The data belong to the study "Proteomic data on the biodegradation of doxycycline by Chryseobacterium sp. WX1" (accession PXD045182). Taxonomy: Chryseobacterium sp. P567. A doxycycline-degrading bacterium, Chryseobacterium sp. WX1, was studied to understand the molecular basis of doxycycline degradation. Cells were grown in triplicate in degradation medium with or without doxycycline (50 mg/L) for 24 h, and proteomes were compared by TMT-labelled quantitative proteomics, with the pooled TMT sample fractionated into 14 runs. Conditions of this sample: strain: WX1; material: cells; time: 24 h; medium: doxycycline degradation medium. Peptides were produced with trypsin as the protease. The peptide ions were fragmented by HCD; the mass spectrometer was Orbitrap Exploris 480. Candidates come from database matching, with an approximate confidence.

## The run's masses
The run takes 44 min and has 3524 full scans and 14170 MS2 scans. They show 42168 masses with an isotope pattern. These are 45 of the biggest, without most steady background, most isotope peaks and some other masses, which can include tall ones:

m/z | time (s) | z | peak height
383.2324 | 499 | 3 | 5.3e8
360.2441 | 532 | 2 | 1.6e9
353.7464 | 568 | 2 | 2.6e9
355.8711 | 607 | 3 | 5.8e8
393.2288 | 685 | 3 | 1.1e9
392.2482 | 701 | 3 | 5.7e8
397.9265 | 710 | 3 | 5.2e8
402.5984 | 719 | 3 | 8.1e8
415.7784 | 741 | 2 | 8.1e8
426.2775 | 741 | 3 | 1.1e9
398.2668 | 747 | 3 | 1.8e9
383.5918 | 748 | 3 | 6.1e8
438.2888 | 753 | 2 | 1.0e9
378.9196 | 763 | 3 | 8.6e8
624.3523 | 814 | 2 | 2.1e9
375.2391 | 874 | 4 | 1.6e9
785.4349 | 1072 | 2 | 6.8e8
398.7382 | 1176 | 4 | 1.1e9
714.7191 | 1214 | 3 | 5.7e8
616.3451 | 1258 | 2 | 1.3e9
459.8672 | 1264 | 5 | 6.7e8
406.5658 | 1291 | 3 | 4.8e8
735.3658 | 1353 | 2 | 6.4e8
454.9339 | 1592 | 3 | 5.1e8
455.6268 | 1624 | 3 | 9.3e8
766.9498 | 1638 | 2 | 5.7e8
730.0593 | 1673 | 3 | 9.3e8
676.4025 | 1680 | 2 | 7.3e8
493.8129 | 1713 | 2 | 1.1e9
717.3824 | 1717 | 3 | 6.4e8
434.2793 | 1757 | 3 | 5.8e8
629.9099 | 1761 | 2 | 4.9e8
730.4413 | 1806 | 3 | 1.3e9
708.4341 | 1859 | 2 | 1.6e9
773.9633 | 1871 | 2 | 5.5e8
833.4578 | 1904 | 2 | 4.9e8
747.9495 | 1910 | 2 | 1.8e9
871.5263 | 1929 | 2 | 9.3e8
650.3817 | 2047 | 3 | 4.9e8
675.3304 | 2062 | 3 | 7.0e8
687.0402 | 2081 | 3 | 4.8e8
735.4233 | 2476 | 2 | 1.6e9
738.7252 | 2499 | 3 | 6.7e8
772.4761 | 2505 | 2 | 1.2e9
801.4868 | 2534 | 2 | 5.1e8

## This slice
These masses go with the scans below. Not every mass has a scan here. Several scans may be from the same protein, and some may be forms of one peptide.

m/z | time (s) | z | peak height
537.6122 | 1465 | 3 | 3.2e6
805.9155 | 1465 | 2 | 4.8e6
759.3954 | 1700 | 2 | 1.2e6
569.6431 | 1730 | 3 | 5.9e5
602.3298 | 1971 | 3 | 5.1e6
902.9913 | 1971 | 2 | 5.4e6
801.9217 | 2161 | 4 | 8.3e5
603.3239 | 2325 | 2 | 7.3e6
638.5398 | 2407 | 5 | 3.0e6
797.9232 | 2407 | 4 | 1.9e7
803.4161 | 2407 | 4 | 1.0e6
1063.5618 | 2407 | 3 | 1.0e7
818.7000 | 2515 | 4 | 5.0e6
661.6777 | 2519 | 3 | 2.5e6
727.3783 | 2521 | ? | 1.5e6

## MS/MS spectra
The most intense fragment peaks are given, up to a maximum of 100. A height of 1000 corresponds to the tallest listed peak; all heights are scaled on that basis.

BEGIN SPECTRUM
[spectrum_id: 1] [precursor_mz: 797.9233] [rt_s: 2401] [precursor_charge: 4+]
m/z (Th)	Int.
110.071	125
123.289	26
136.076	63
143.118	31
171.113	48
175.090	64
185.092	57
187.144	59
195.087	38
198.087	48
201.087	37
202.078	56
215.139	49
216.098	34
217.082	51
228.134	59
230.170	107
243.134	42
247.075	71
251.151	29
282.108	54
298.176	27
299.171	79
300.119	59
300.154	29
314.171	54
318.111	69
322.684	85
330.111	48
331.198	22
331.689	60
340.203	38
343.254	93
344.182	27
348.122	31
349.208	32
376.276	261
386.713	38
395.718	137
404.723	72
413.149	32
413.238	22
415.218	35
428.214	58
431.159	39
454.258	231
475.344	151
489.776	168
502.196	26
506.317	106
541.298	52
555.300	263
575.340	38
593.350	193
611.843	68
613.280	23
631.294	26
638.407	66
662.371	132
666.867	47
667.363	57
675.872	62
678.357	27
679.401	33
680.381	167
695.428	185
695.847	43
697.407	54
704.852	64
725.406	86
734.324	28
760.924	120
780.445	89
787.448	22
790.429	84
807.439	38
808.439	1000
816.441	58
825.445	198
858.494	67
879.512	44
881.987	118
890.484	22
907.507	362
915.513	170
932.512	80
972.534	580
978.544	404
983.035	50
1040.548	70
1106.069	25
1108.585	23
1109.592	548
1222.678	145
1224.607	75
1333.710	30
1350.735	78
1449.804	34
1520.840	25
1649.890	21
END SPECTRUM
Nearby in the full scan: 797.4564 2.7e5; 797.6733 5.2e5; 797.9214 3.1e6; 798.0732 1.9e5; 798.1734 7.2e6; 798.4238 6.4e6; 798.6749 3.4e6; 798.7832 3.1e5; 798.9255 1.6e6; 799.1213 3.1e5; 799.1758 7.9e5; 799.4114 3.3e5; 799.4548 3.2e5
Peak identities: y1 +K[TMT6plex] 376.28, y2 +V 475.34, y3 +Y 638.41, y4 +G 695.43, y5 +Y 858.49, y6 +G 915.51, y7 +G 972.53, y8²⁺ +H 555.30, y9 +I 1222.68, y9²⁺ 611.84, y10 +Q 1350.74, y10²⁺ 675.87, y11 +V 1449.80, y11²⁺ 725.41, y12 +A 1520.84, y12²⁺ 760.92, y13 +E 1649.89, y13²⁺ 825.45, y14²⁺ +I 881.99, y15²⁺ +T 932.51, y16²⁺ +T 983.04, y17²⁺ +D 1040.55, y18²⁺ +M 1106.07, b1 +[TMT6plex]-L 343.25, b2 +Y 506.32, b3 +S 593.35, b4 +S 680.38, b5 +Q 808.44, b6 +V 907.51, b7 +A 978.54, b8 +M 1109.59, b9 +D 1224.61, y10-NH3 1333.71, y10-NH3²⁺ 667.36, y13-H2O²⁺ 816.44, b3-H2O 575.34, b4-H2O 662.37, b5-H2O 790.43, b6-NH3 890.48, a5 780.45, a6 879.51, internal-VA-CO 143.12, internal-VA 171.11, internal-TI-CO 187.14, internal-HG 195.09, internal-SQ-H2O 198.09, internal-EA 201.09, internal-TI 215.14, internal-SQ 216.10, internal-DT 217.08, internal-QV 228.13, internal-IE 243.13, internal-MD 247.08, internal-IH 251.15, internal-QVA 299.17, internal-EAV 300.15, internal-IEA 314.17, internal-AMD 318.11, internal-MDT-H2O 330.11, internal-TIE 344.18, internal-MDT 348.12, internal-IEAV 413.24, internal-TIEA 415.22, internal-EAVQ 428.21, H immonium 110.07, Y immonium 136.08, whole tag 230.17
Rank 1: [TMT6plex]-LYSSQVAMDTTIEAVQIHGGYGYVK[TMT6plex]
Estimated confidence: near certain
Protein: Cyclohex-1-ene-1-carbonyl-CoA dehydrogenase (EU348_08455, A0A411DLF9, Chryseobacterium indologenes)

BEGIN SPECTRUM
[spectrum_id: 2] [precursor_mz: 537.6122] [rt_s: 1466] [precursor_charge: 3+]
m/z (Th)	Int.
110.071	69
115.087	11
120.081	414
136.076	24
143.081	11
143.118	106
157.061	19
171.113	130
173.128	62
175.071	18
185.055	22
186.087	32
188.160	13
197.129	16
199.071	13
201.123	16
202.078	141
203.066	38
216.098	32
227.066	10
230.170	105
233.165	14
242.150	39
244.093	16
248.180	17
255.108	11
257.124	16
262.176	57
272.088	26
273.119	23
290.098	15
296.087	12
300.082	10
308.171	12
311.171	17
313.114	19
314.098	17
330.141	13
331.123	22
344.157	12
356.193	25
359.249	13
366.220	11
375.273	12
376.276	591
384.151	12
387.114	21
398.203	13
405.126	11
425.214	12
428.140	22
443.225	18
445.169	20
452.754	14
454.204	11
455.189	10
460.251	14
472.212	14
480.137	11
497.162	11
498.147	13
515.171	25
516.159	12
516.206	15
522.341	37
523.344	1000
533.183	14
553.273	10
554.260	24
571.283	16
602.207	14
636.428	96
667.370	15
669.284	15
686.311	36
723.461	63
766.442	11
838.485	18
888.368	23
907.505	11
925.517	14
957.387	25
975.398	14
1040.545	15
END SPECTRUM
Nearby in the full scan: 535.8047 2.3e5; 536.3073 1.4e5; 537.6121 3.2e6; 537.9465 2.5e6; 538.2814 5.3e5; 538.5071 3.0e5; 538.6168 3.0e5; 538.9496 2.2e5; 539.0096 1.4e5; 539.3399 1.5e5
Peak identities: y1 +K[TMT6plex] 376.28, y2 +F 523.34, y2²⁺ 262.18, y3 +L 636.43, y4 +S 723.46, y5 +D 838.49, y6 +S 925.52, y7 +D 1040.55, b2 +VA 171.11, b3 +A 242.15, b4 +N 356.19, b5 +S 443.23, b6 +Q 571.28, b7 +D 686.31, b9 +SD 888.37, b10 +S 975.40, y1-NH3 359.25, y6-H2O 907.51, b5-H2O 425.21, b6-H2O 553.27, b6-NH3 554.26, b7-NH3 669.28, b10-H2O 957.39, a2 143.12, internal-AA-CO 115.09, internal-AA 143.08, internal-SL-CO 173.13, internal-DS-CO 175.07, internal-DS-H2O 185.06, internal-AN 186.09, internal-SL 201.12, internal-DS 203.07, internal-SQ 216.10, internal-QD 244.09, internal-ANS-H2O 255.11, internal-AAN 257.12, internal-SDS-H2O 272.09, internal-ANS 273.12, internal-SDS 290.10, internal-SQD-H2O 313.11, internal-NSQ 330.14, internal-SQD 331.12, internal-AANS 344.16, internal-DSDS 405.13, internal-NSQD 445.17, F immonium 120.08, whole tag 230.17
Rank 1: VAANSQDSDSLFK[TMT6plex]
Estimated confidence: near certain
Protein: Tetratricopeptide repeat protein (EU348_01945, A0A411DI06, Chryseobacterium indologenes)

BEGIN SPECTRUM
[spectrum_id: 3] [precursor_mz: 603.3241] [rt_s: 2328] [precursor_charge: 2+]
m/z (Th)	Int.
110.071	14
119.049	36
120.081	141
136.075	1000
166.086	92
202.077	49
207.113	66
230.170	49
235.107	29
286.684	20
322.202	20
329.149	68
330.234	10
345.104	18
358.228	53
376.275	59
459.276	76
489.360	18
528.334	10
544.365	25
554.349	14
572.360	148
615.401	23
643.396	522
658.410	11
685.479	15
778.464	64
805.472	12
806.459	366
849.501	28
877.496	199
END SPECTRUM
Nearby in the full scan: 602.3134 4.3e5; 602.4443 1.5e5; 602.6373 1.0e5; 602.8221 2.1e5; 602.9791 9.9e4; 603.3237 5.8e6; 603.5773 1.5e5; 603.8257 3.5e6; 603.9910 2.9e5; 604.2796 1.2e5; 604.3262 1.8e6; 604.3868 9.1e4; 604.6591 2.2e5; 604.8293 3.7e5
Peak identities: y1 +F 166.09, y2 +Y 329.15, b1 +[TMT6plex]-Q 358.23, b2 +T 459.28, b3 +L 572.36, b4 +A 643.40, b5 +Y 806.46, b6 +A 877.50, b3-H2O 554.35, a1 330.23, a3 544.37, a4 615.40, a5 778.46, a6 849.50, internal-AY-CO 207.11, internal-AY 235.11, F immonium 120.08, Y immonium 136.08, whole tag 230.17
Rank 1: [TMT6plex]-QTLAYAYF
Estimated confidence: near certain
Protein: Tetratricopeptide repeat protein (EU348_01945, A0A411DI06, Chryseobacterium indologenes)

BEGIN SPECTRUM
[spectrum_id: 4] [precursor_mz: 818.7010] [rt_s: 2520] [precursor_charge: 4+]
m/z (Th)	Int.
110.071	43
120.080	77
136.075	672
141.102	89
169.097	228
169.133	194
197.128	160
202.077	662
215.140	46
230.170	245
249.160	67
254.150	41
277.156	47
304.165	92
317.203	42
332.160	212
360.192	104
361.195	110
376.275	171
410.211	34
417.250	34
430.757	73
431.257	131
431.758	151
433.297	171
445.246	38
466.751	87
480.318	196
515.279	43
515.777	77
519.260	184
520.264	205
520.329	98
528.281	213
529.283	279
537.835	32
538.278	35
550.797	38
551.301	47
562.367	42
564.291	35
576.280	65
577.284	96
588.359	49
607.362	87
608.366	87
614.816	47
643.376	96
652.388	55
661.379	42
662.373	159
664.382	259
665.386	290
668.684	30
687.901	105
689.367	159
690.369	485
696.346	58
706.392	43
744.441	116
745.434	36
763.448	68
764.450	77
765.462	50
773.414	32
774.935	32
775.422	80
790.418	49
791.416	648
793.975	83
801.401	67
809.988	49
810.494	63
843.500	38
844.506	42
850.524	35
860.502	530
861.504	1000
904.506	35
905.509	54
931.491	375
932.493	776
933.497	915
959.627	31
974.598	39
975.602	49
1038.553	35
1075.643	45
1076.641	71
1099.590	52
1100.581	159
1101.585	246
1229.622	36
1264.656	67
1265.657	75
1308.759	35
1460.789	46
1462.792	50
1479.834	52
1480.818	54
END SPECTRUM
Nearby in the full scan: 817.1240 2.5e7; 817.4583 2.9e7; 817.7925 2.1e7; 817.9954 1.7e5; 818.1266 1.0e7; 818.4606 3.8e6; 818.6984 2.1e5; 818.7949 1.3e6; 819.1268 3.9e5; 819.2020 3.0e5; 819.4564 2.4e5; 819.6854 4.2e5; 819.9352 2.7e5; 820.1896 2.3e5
Peak identities: y1 +K[TMT6plex] 376.28, y4 +PEK[TMT6plex] 959.63, y4²⁺ 480.32, y5²⁺ +D 537.84, y6²⁺ +T 588.36, y7²⁺ +Q 652.39, y8²⁺ +A 687.90, y9²⁺ +I 744.44, y10²⁺ +V 793.98, y11²⁺ +I 850.52, b3 +[TMT6plex]-NWI 643.38, b10-NH3 1229.62, Y immonium 136.08, whole tag 230.17
Rank 1: [TMT6plex]-NWITN[Deamidated]GGTATYYIVIAQTDPEK[TMT6plex]K[TMT6plex]
Estimated confidence: likely
Protein: Cyclohex-1-ene-1-carbonyl-CoA dehydrogenase (EU348_08455, A0A411DLF9, Chryseobacterium indologenes), if the peptide is right

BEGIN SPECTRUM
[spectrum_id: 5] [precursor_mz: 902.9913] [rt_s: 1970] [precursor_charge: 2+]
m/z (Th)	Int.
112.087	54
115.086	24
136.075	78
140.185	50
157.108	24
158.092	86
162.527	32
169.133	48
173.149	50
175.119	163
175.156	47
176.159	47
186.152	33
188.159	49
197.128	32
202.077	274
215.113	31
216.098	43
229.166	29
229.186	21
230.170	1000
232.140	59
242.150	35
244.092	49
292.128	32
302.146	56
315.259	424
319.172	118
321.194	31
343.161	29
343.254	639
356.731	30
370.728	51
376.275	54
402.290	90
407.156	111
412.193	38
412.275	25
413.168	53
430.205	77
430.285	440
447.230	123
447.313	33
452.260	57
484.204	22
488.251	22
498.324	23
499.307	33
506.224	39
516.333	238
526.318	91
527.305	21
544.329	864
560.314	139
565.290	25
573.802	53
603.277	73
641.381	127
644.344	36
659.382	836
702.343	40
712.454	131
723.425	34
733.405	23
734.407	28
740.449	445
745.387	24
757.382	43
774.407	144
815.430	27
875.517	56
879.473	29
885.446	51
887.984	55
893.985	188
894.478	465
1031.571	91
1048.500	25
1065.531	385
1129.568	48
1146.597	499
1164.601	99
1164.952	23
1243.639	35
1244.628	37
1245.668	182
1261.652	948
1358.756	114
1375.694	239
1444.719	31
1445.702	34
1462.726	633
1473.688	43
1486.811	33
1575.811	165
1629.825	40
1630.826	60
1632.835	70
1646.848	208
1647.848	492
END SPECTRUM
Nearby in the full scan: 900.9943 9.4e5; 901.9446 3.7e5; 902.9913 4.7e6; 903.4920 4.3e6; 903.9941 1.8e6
Peak identities: y1 +R 175.12, y2 +G 232.14, y3 +S 319.17, y4 +Q 447.23, y5 +I 560.31, y6 +V 659.38, y7 +D 774.41, y9 +YQ 1065.53, y10 +V 1164.60, y11 +P 1261.65, y12 +N 1375.69, y13 +S 1462.73, b1 +[TMT6plex]-L 343.25, b2 +S 430.29, b3 +N 544.33, b4 +P 641.38, b5 +V 740.45, b7 +YQ 1031.57, b8 +D 1146.60, b9 +V 1245.67, b10 +I 1358.76, b11 +Q 1486.81, y1-H2O 157.11, y1-NH3 158.09, y2-NH3 215.11, y3-NH3 302.15, y4-NH3 430.21, y7-NH3 757.38, y8-NH3 885.45, y9-NH3 1048.50, y10-H2O²⁺ 573.80, y11-H2O 1243.64, y11-NH3 1244.63, y13-H2O 1444.72, y13-NH3 1445.70, b2-H2O 412.28, b3-H2O 526.32, b3-NH3 527.31, b5-NH3 723.43, b8-NH3 1129.57, a1 315.26, a2 402.29, a3 516.33, a5 712.45, precursor-H2O²⁺ 893.99, precursor-NH3²⁺ 894.48, internal-PV-CO 169.13, internal-PV 197.13, internal-QS 216.10, internal-IQ 242.15, internal-QD 244.09, internal-YQ 292.13, internal-QDV 343.16, internal-YQD 407.16, internal-PVYQ 488.25, internal-VYQD 506.22, internal-PVYQD 603.28, internal-PVYQDV 702.34, R-NH3 immonium 112.09, Y immonium 136.08, whole tag 230.17
Rank 1: [TMT6plex]-LSNPVYQDVIQSGR
Estimated confidence: near certain
Protein: SusD/RagB family nutrient-binding outer membrane lipoprotein (AOB46_06795, A0A0N0ZWQ4, Chryseobacterium indologenes)

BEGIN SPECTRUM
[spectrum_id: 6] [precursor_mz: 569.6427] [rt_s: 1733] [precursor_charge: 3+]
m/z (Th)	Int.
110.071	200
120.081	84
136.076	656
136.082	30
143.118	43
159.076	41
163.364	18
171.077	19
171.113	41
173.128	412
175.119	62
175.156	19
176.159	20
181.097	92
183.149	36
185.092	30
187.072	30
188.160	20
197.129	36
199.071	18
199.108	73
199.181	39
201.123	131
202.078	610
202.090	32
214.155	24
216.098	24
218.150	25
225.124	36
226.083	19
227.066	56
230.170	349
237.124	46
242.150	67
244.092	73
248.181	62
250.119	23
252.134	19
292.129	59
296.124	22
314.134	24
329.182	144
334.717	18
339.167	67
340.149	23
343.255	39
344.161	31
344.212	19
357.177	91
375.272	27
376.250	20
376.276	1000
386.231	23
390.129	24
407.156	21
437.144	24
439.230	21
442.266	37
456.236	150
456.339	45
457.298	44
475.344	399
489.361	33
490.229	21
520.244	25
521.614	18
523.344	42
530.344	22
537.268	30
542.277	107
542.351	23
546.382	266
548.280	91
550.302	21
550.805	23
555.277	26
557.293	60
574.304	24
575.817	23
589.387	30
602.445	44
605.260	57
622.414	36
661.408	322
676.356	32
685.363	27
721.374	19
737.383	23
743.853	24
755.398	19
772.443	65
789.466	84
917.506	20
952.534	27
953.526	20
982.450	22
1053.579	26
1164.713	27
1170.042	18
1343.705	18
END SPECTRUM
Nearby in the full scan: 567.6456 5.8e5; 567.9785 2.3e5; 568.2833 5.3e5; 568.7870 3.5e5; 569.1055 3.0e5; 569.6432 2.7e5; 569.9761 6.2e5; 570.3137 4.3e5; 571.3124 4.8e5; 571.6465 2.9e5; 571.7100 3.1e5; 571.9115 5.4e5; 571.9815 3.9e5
Peak identities: y1 +K[TMT6plex] 376.28, y2 +V 475.34, y3 +A 546.38, y4 +D 661.41, y5 +Q 789.47, y6 +Y 952.53, y7 +T 1053.58, y8²⁺ +P 575.82, b2 +SL 201.12, b3 +Q 329.18, b4 +L 442.27, b5 +D 557.29, b7 +PT 755.40, y5-NH3 772.44, y5-H2O²⁺ 386.23, b7-H2O 737.38, a2 173.13, internal-AV-CO 143.12, internal-DA-CO 159.08, internal-AV 171.11, internal-PT-H2O 181.10, internal-DA 187.07, internal-PT 199.11, internal-LQ-CO 214.16, internal-QD-CO 216.10, internal-LQ 242.15, internal-QD 244.09, internal-YQ 292.13, internal-DPT-H2O 296.12, internal-DPT 314.13, internal-QLD 357.18, internal-YQD 407.16, internal-PTYQ 490.23, internal-PTYQD 605.26, Y immonium 136.08, whole tag 230.17
Rank 1: SLQLDPTYQDAVK[TMT6plex]
Estimated confidence: near certain
Protein: Tetratricopeptide repeat protein (EU348_01945, A0A411DI06, Chryseobacterium indologenes)

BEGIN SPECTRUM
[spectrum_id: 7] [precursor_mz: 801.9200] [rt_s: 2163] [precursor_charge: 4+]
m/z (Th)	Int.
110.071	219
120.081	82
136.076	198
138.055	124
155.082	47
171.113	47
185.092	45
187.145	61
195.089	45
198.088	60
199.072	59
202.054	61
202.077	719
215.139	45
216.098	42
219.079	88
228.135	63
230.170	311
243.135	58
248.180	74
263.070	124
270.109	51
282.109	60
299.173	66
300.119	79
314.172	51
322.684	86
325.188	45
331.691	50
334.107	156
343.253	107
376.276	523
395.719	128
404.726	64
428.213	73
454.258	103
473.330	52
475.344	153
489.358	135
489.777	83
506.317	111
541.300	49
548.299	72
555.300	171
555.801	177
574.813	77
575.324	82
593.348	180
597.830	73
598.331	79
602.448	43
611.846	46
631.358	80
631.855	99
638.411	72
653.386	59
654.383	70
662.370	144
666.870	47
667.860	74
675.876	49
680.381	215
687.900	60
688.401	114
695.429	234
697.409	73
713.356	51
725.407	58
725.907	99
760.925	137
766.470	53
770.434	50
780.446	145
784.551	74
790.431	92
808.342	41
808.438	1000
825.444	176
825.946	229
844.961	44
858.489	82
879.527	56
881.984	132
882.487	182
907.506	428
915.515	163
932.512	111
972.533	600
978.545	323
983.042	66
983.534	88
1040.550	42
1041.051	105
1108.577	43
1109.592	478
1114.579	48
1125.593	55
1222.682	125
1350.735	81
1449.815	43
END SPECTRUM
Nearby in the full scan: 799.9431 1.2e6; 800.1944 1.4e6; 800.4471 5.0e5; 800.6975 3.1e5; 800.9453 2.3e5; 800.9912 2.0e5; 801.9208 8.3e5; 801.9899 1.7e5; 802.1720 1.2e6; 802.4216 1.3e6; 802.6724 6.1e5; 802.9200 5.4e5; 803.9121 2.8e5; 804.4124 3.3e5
Relative to scan 1, this peptide measures about 15.99 Da heavier. The peaks in common include scan 1's y11, y11²⁺, y12²⁺, y13²⁺, y14²⁺, y15²⁺, y16²⁺ and y17²⁺. Moved by the same mass: that scan's b8 to 1125.59.
Peak identities: y1 +K[TMT6plex] 376.28, y2 +V 475.34, y3 +Y 638.41, y4 +G 695.43, y5 +Y 858.49, y6 +G 915.52, y7 +G 972.53, y8 +H 1109.59, y8²⁺ 555.30, y9 +I 1222.68, y9²⁺ 611.85, y10 +Q 1350.74, y10²⁺ 675.88, y11 +V 1449.82, y11²⁺ 725.41, y12²⁺ +A 760.93, y13²⁺ +E 825.44, y14²⁺ +I 881.98, y15²⁺ +T 932.51, y16²⁺ +T 983.04, y17²⁺ +D 1040.55, b1 +[TMT6plex]-L 343.25, b2 +Y 506.32, b3 +S 593.35, b4 +S 680.38, b5 +Q 808.44, b6 +V 907.51, b7 +A 978.55, b8 +M[Oxidation] 1125.59, b4-H2O 662.37, b5-H2O 790.43, a5 780.45, internal-VA 171.11, internal-TI-CO 187.15, internal-HG 195.09, internal-SQ-H2O 198.09, internal-TI 215.14, internal-SQ 216.10, internal-AM[Oxidation] 219.08, internal-QV 228.14, internal-IE 243.14, internal-M[Oxidation]D 263.07, internal-QVA 299.17, internal-IEA 314.17, internal-AM[Oxidation]D 334.11, internal-EAVQ 428.21, H immonium 110.07, Y immonium 136.08, whole tag 230.17, y8²⁺ M+1 555.80, y11²⁺ M+1 725.91, y13²⁺ M+1 825.95, y14²⁺ M+1 882.49
Rank 1: [TMT6plex]-LYSSQVAM[Oxidation]DTTIEAVQIHGGYGYVK[TMT6plex]
Estimated confidence: near certain
Protein: Cyclohex-1-ene-1-carbonyl-CoA dehydrogenase (EU348_08455, A0A411DLF9, Chryseobacterium indologenes)

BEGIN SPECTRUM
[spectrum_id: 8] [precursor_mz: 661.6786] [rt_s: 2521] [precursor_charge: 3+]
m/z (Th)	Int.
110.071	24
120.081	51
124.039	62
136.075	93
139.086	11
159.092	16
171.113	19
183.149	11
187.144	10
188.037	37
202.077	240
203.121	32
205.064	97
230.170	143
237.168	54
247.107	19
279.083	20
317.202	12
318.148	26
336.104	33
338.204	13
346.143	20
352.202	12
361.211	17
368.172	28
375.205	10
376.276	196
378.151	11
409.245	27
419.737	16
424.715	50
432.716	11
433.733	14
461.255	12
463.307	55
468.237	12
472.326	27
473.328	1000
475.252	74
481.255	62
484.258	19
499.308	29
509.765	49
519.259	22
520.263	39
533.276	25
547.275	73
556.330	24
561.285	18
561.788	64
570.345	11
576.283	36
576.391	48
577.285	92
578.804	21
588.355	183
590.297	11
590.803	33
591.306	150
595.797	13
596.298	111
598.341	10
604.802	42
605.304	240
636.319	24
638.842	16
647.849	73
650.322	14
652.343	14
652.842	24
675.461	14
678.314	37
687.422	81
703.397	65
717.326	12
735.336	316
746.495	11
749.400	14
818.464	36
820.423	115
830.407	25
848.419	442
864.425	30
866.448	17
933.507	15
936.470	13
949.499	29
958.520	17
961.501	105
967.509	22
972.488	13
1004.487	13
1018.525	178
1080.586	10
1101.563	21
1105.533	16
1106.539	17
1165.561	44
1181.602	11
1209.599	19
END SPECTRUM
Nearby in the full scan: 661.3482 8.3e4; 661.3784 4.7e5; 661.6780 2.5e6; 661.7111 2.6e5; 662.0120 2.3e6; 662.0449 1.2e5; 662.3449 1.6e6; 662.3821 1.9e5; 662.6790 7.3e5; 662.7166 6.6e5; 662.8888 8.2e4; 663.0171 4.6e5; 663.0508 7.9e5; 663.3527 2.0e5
Peak identities: y1 +K[TMT6plex] 376.28, y2 +P 473.33, y2²⁺ 237.17, y3 +D 588.36, y4 +V 687.42, y5 +M 818.46, b1 +[TMT6plex]-M 361.21, b3 +GE 547.28, b4 +M 678.31, b5 +G 735.34, b6 +L 848.42, b7 +L 961.50, b8 +G 1018.53, b9 +M[Oxidation] 1165.56, y3-H2O 570.35, y7-CH4SO 958.52, b5-H2O 717.33, b6-H2O 830.41, b9-CH4SO 1101.56, a4 650.32, a6 820.42, a7 933.51, internal-GL 171.11, internal-GM[Oxidation] 205.06, internal-M[Oxidation]M 279.08, internal-LGM[Oxidation] 318.15, internal-GM[Oxidation]M 336.10, internal-MVD 346.14, internal-M[Oxidation]MV 378.15, whole tag 230.17
Rank 1: [TMT6plex]-MGEMGLLGM[Oxidation]MVDPK[TMT6plex]
Estimated confidence: near certain
Protein: Cyclohex-1-ene-1-carbonyl-CoA dehydrogenase (EU348_08455, A0A411DLF9, Chryseobacterium indologenes)

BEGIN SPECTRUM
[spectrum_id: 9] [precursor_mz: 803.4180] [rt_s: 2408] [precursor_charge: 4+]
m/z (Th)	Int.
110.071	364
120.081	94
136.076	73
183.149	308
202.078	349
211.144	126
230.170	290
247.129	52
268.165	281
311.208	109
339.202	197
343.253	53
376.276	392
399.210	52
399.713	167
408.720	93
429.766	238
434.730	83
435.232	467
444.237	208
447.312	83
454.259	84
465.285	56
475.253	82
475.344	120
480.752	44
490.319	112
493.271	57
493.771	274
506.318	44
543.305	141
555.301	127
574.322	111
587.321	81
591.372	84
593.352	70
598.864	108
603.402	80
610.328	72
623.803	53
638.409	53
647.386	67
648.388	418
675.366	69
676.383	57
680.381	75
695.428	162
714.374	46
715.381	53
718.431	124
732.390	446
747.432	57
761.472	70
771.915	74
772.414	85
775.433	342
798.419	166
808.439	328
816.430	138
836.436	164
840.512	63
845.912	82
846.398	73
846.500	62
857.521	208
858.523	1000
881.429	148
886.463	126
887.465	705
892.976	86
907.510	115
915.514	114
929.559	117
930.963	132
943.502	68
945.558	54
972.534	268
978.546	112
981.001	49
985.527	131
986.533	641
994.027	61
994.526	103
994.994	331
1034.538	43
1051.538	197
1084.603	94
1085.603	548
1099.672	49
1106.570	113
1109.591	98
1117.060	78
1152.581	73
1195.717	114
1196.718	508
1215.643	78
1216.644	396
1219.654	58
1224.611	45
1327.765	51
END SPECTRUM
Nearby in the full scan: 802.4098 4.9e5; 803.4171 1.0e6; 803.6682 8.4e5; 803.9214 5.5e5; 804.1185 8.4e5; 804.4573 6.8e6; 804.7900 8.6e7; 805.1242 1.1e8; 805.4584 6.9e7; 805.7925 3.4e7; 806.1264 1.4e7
Against scan 1, the neutral mass is about 21.98 Da heavier. The peaks in common include scan 1's b9, y1, y2, y3, y4, y6, y7 and y8²⁺. Moved by the same mass, divided by the ion's charge: scan 1's y13²⁺ to 836.44, y14²⁺ to 892.98, y15²⁺ to 943.50, y16²⁺ to 994.03, y17²⁺ to 1051.54.
Peak identities: y1 +K[TMT6plex] 376.28, y2 +V 475.34, y3 +Y 638.41, y4 +G 695.43, y6 +GY 915.51, y7 +G 972.53, y8²⁺ +H 555.30, y13²⁺ 836.44, y14²⁺ +I 892.98, y15²⁺ +T 943.50, y16²⁺ +T 994.03, y17²⁺ +D 1051.54, y18²⁺ +M 1117.06, y19²⁺ +A 1152.58, b1 +[TMT6plex]-L 343.25, b2 +Y 506.32, b3 +S 593.35, b4 +S 680.38, b5 +Q 808.44, b6 +V 907.51, b7 +A 978.55, b8 +M 1109.59, b9 +D 1224.61, H immonium 110.07, Y immonium 136.08, whole tag 230.17, y16²⁺ M+1 994.53
Rank 1: [TMT6plex]-LYSSQVAMDTTIEAVQIHGGYGYVK[TMT6plex] + a sodium ion in place of a proton (+21.982 Da) (site open)
Estimated confidence: very likely
Protein: Cyclohex-1-ene-1-carbonyl-CoA dehydrogenase (EU348_08455, A0A411DLF9, Chryseobacterium indologenes)

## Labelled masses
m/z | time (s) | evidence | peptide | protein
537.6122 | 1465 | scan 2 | VAANSQDSDSLFK[TMT6plex] | Tetratricopeptide repeat protein (A0A411DI06)
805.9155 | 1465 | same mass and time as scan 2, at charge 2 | VAANSQDSDSLFK[TMT6plex] | Tetratricopeptide repeat protein (A0A411DI06)
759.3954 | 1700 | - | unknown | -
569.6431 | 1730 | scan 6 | SLQLDPTYQDAVK[TMT6plex] | Tetratricopeptide repeat protein (A0A411DI06)
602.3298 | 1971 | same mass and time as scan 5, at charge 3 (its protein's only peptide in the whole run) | [TMT6plex]-LSNPVYQDVIQSGR | SusD/RagB family nutrient-binding outer membrane lipoprotein (A0A0N0ZWQ4) (rests on one peptide)
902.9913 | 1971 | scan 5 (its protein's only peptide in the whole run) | [TMT6plex]-LSNPVYQDVIQSGR | SusD/RagB family nutrient-binding outer membrane lipoprotein (A0A0N0ZWQ4) (rests on one peptide)
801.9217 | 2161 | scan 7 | [TMT6plex]-LYSSQVAM[Oxidation]DTTIEAVQIHGGYGYVK[TMT6plex] | Cyclohex-1-ene-1-carbonyl-CoA dehydrogenase (A0A411DLF9)
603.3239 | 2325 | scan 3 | [TMT6plex]-QTLAYAYF | Tetratricopeptide repeat protein (A0A411DI06)
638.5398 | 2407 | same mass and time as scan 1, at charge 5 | [TMT6plex]-LYSSQVAMDTTIEAVQIHGGYGYVK[TMT6plex] | Cyclohex-1-ene-1-carbonyl-CoA dehydrogenase (A0A411DLF9)
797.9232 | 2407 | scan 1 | [TMT6plex]-LYSSQVAMDTTIEAVQIHGGYGYVK[TMT6plex] | Cyclohex-1-ene-1-carbonyl-CoA dehydrogenase (A0A411DLF9)
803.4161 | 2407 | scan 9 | [TMT6plex]-LYSSQVAMDTTIEAVQIHGGYGYVK[TMT6plex] plus a sodium ion in place of a proton (+21.982 Da), site not determined | Cyclohex-1-ene-1-carbonyl-CoA dehydrogenase (A0A411DLF9)
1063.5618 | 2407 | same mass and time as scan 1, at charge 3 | [TMT6plex]-LYSSQVAMDTTIEAVQIHGGYGYVK[TMT6plex] | Cyclohex-1-ene-1-carbonyl-CoA dehydrogenase (A0A411DLF9)
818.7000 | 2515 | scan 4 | [TMT6plex]-NWITN[Deamidated]GGTATYYIVIAQTDPEK[TMT6plex]K[TMT6plex] (uncertain) | Cyclohex-1-ene-1-carbonyl-CoA dehydrogenase (A0A411DLF9), if the peptide is right
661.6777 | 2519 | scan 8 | [TMT6plex]-MGEMGLLGM[Oxidation]MVDPK[TMT6plex] | Cyclohex-1-ene-1-carbonyl-CoA dehydrogenase (A0A411DLF9)
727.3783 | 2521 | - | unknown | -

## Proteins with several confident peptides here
- Scans 1, 7, 8 and 9: 2 peptides of Cyclohex-1-ene-1-carbonyl-CoA dehydrogenase (EU348_08455, A0A411DLF9, Chryseobacterium indologenes). These scans cover residues 45-58 and 321-345 of its 379 residues. Scan 4 may belong here too.
- Scans 2, 3 and 6: 3 peptides of Tetratricopeptide repeat protein (EU348_01945, A0A411DI06, Chryseobacterium indologenes). These scans cover residues 422-434, 503-510 and 531-543 of its 550 residues.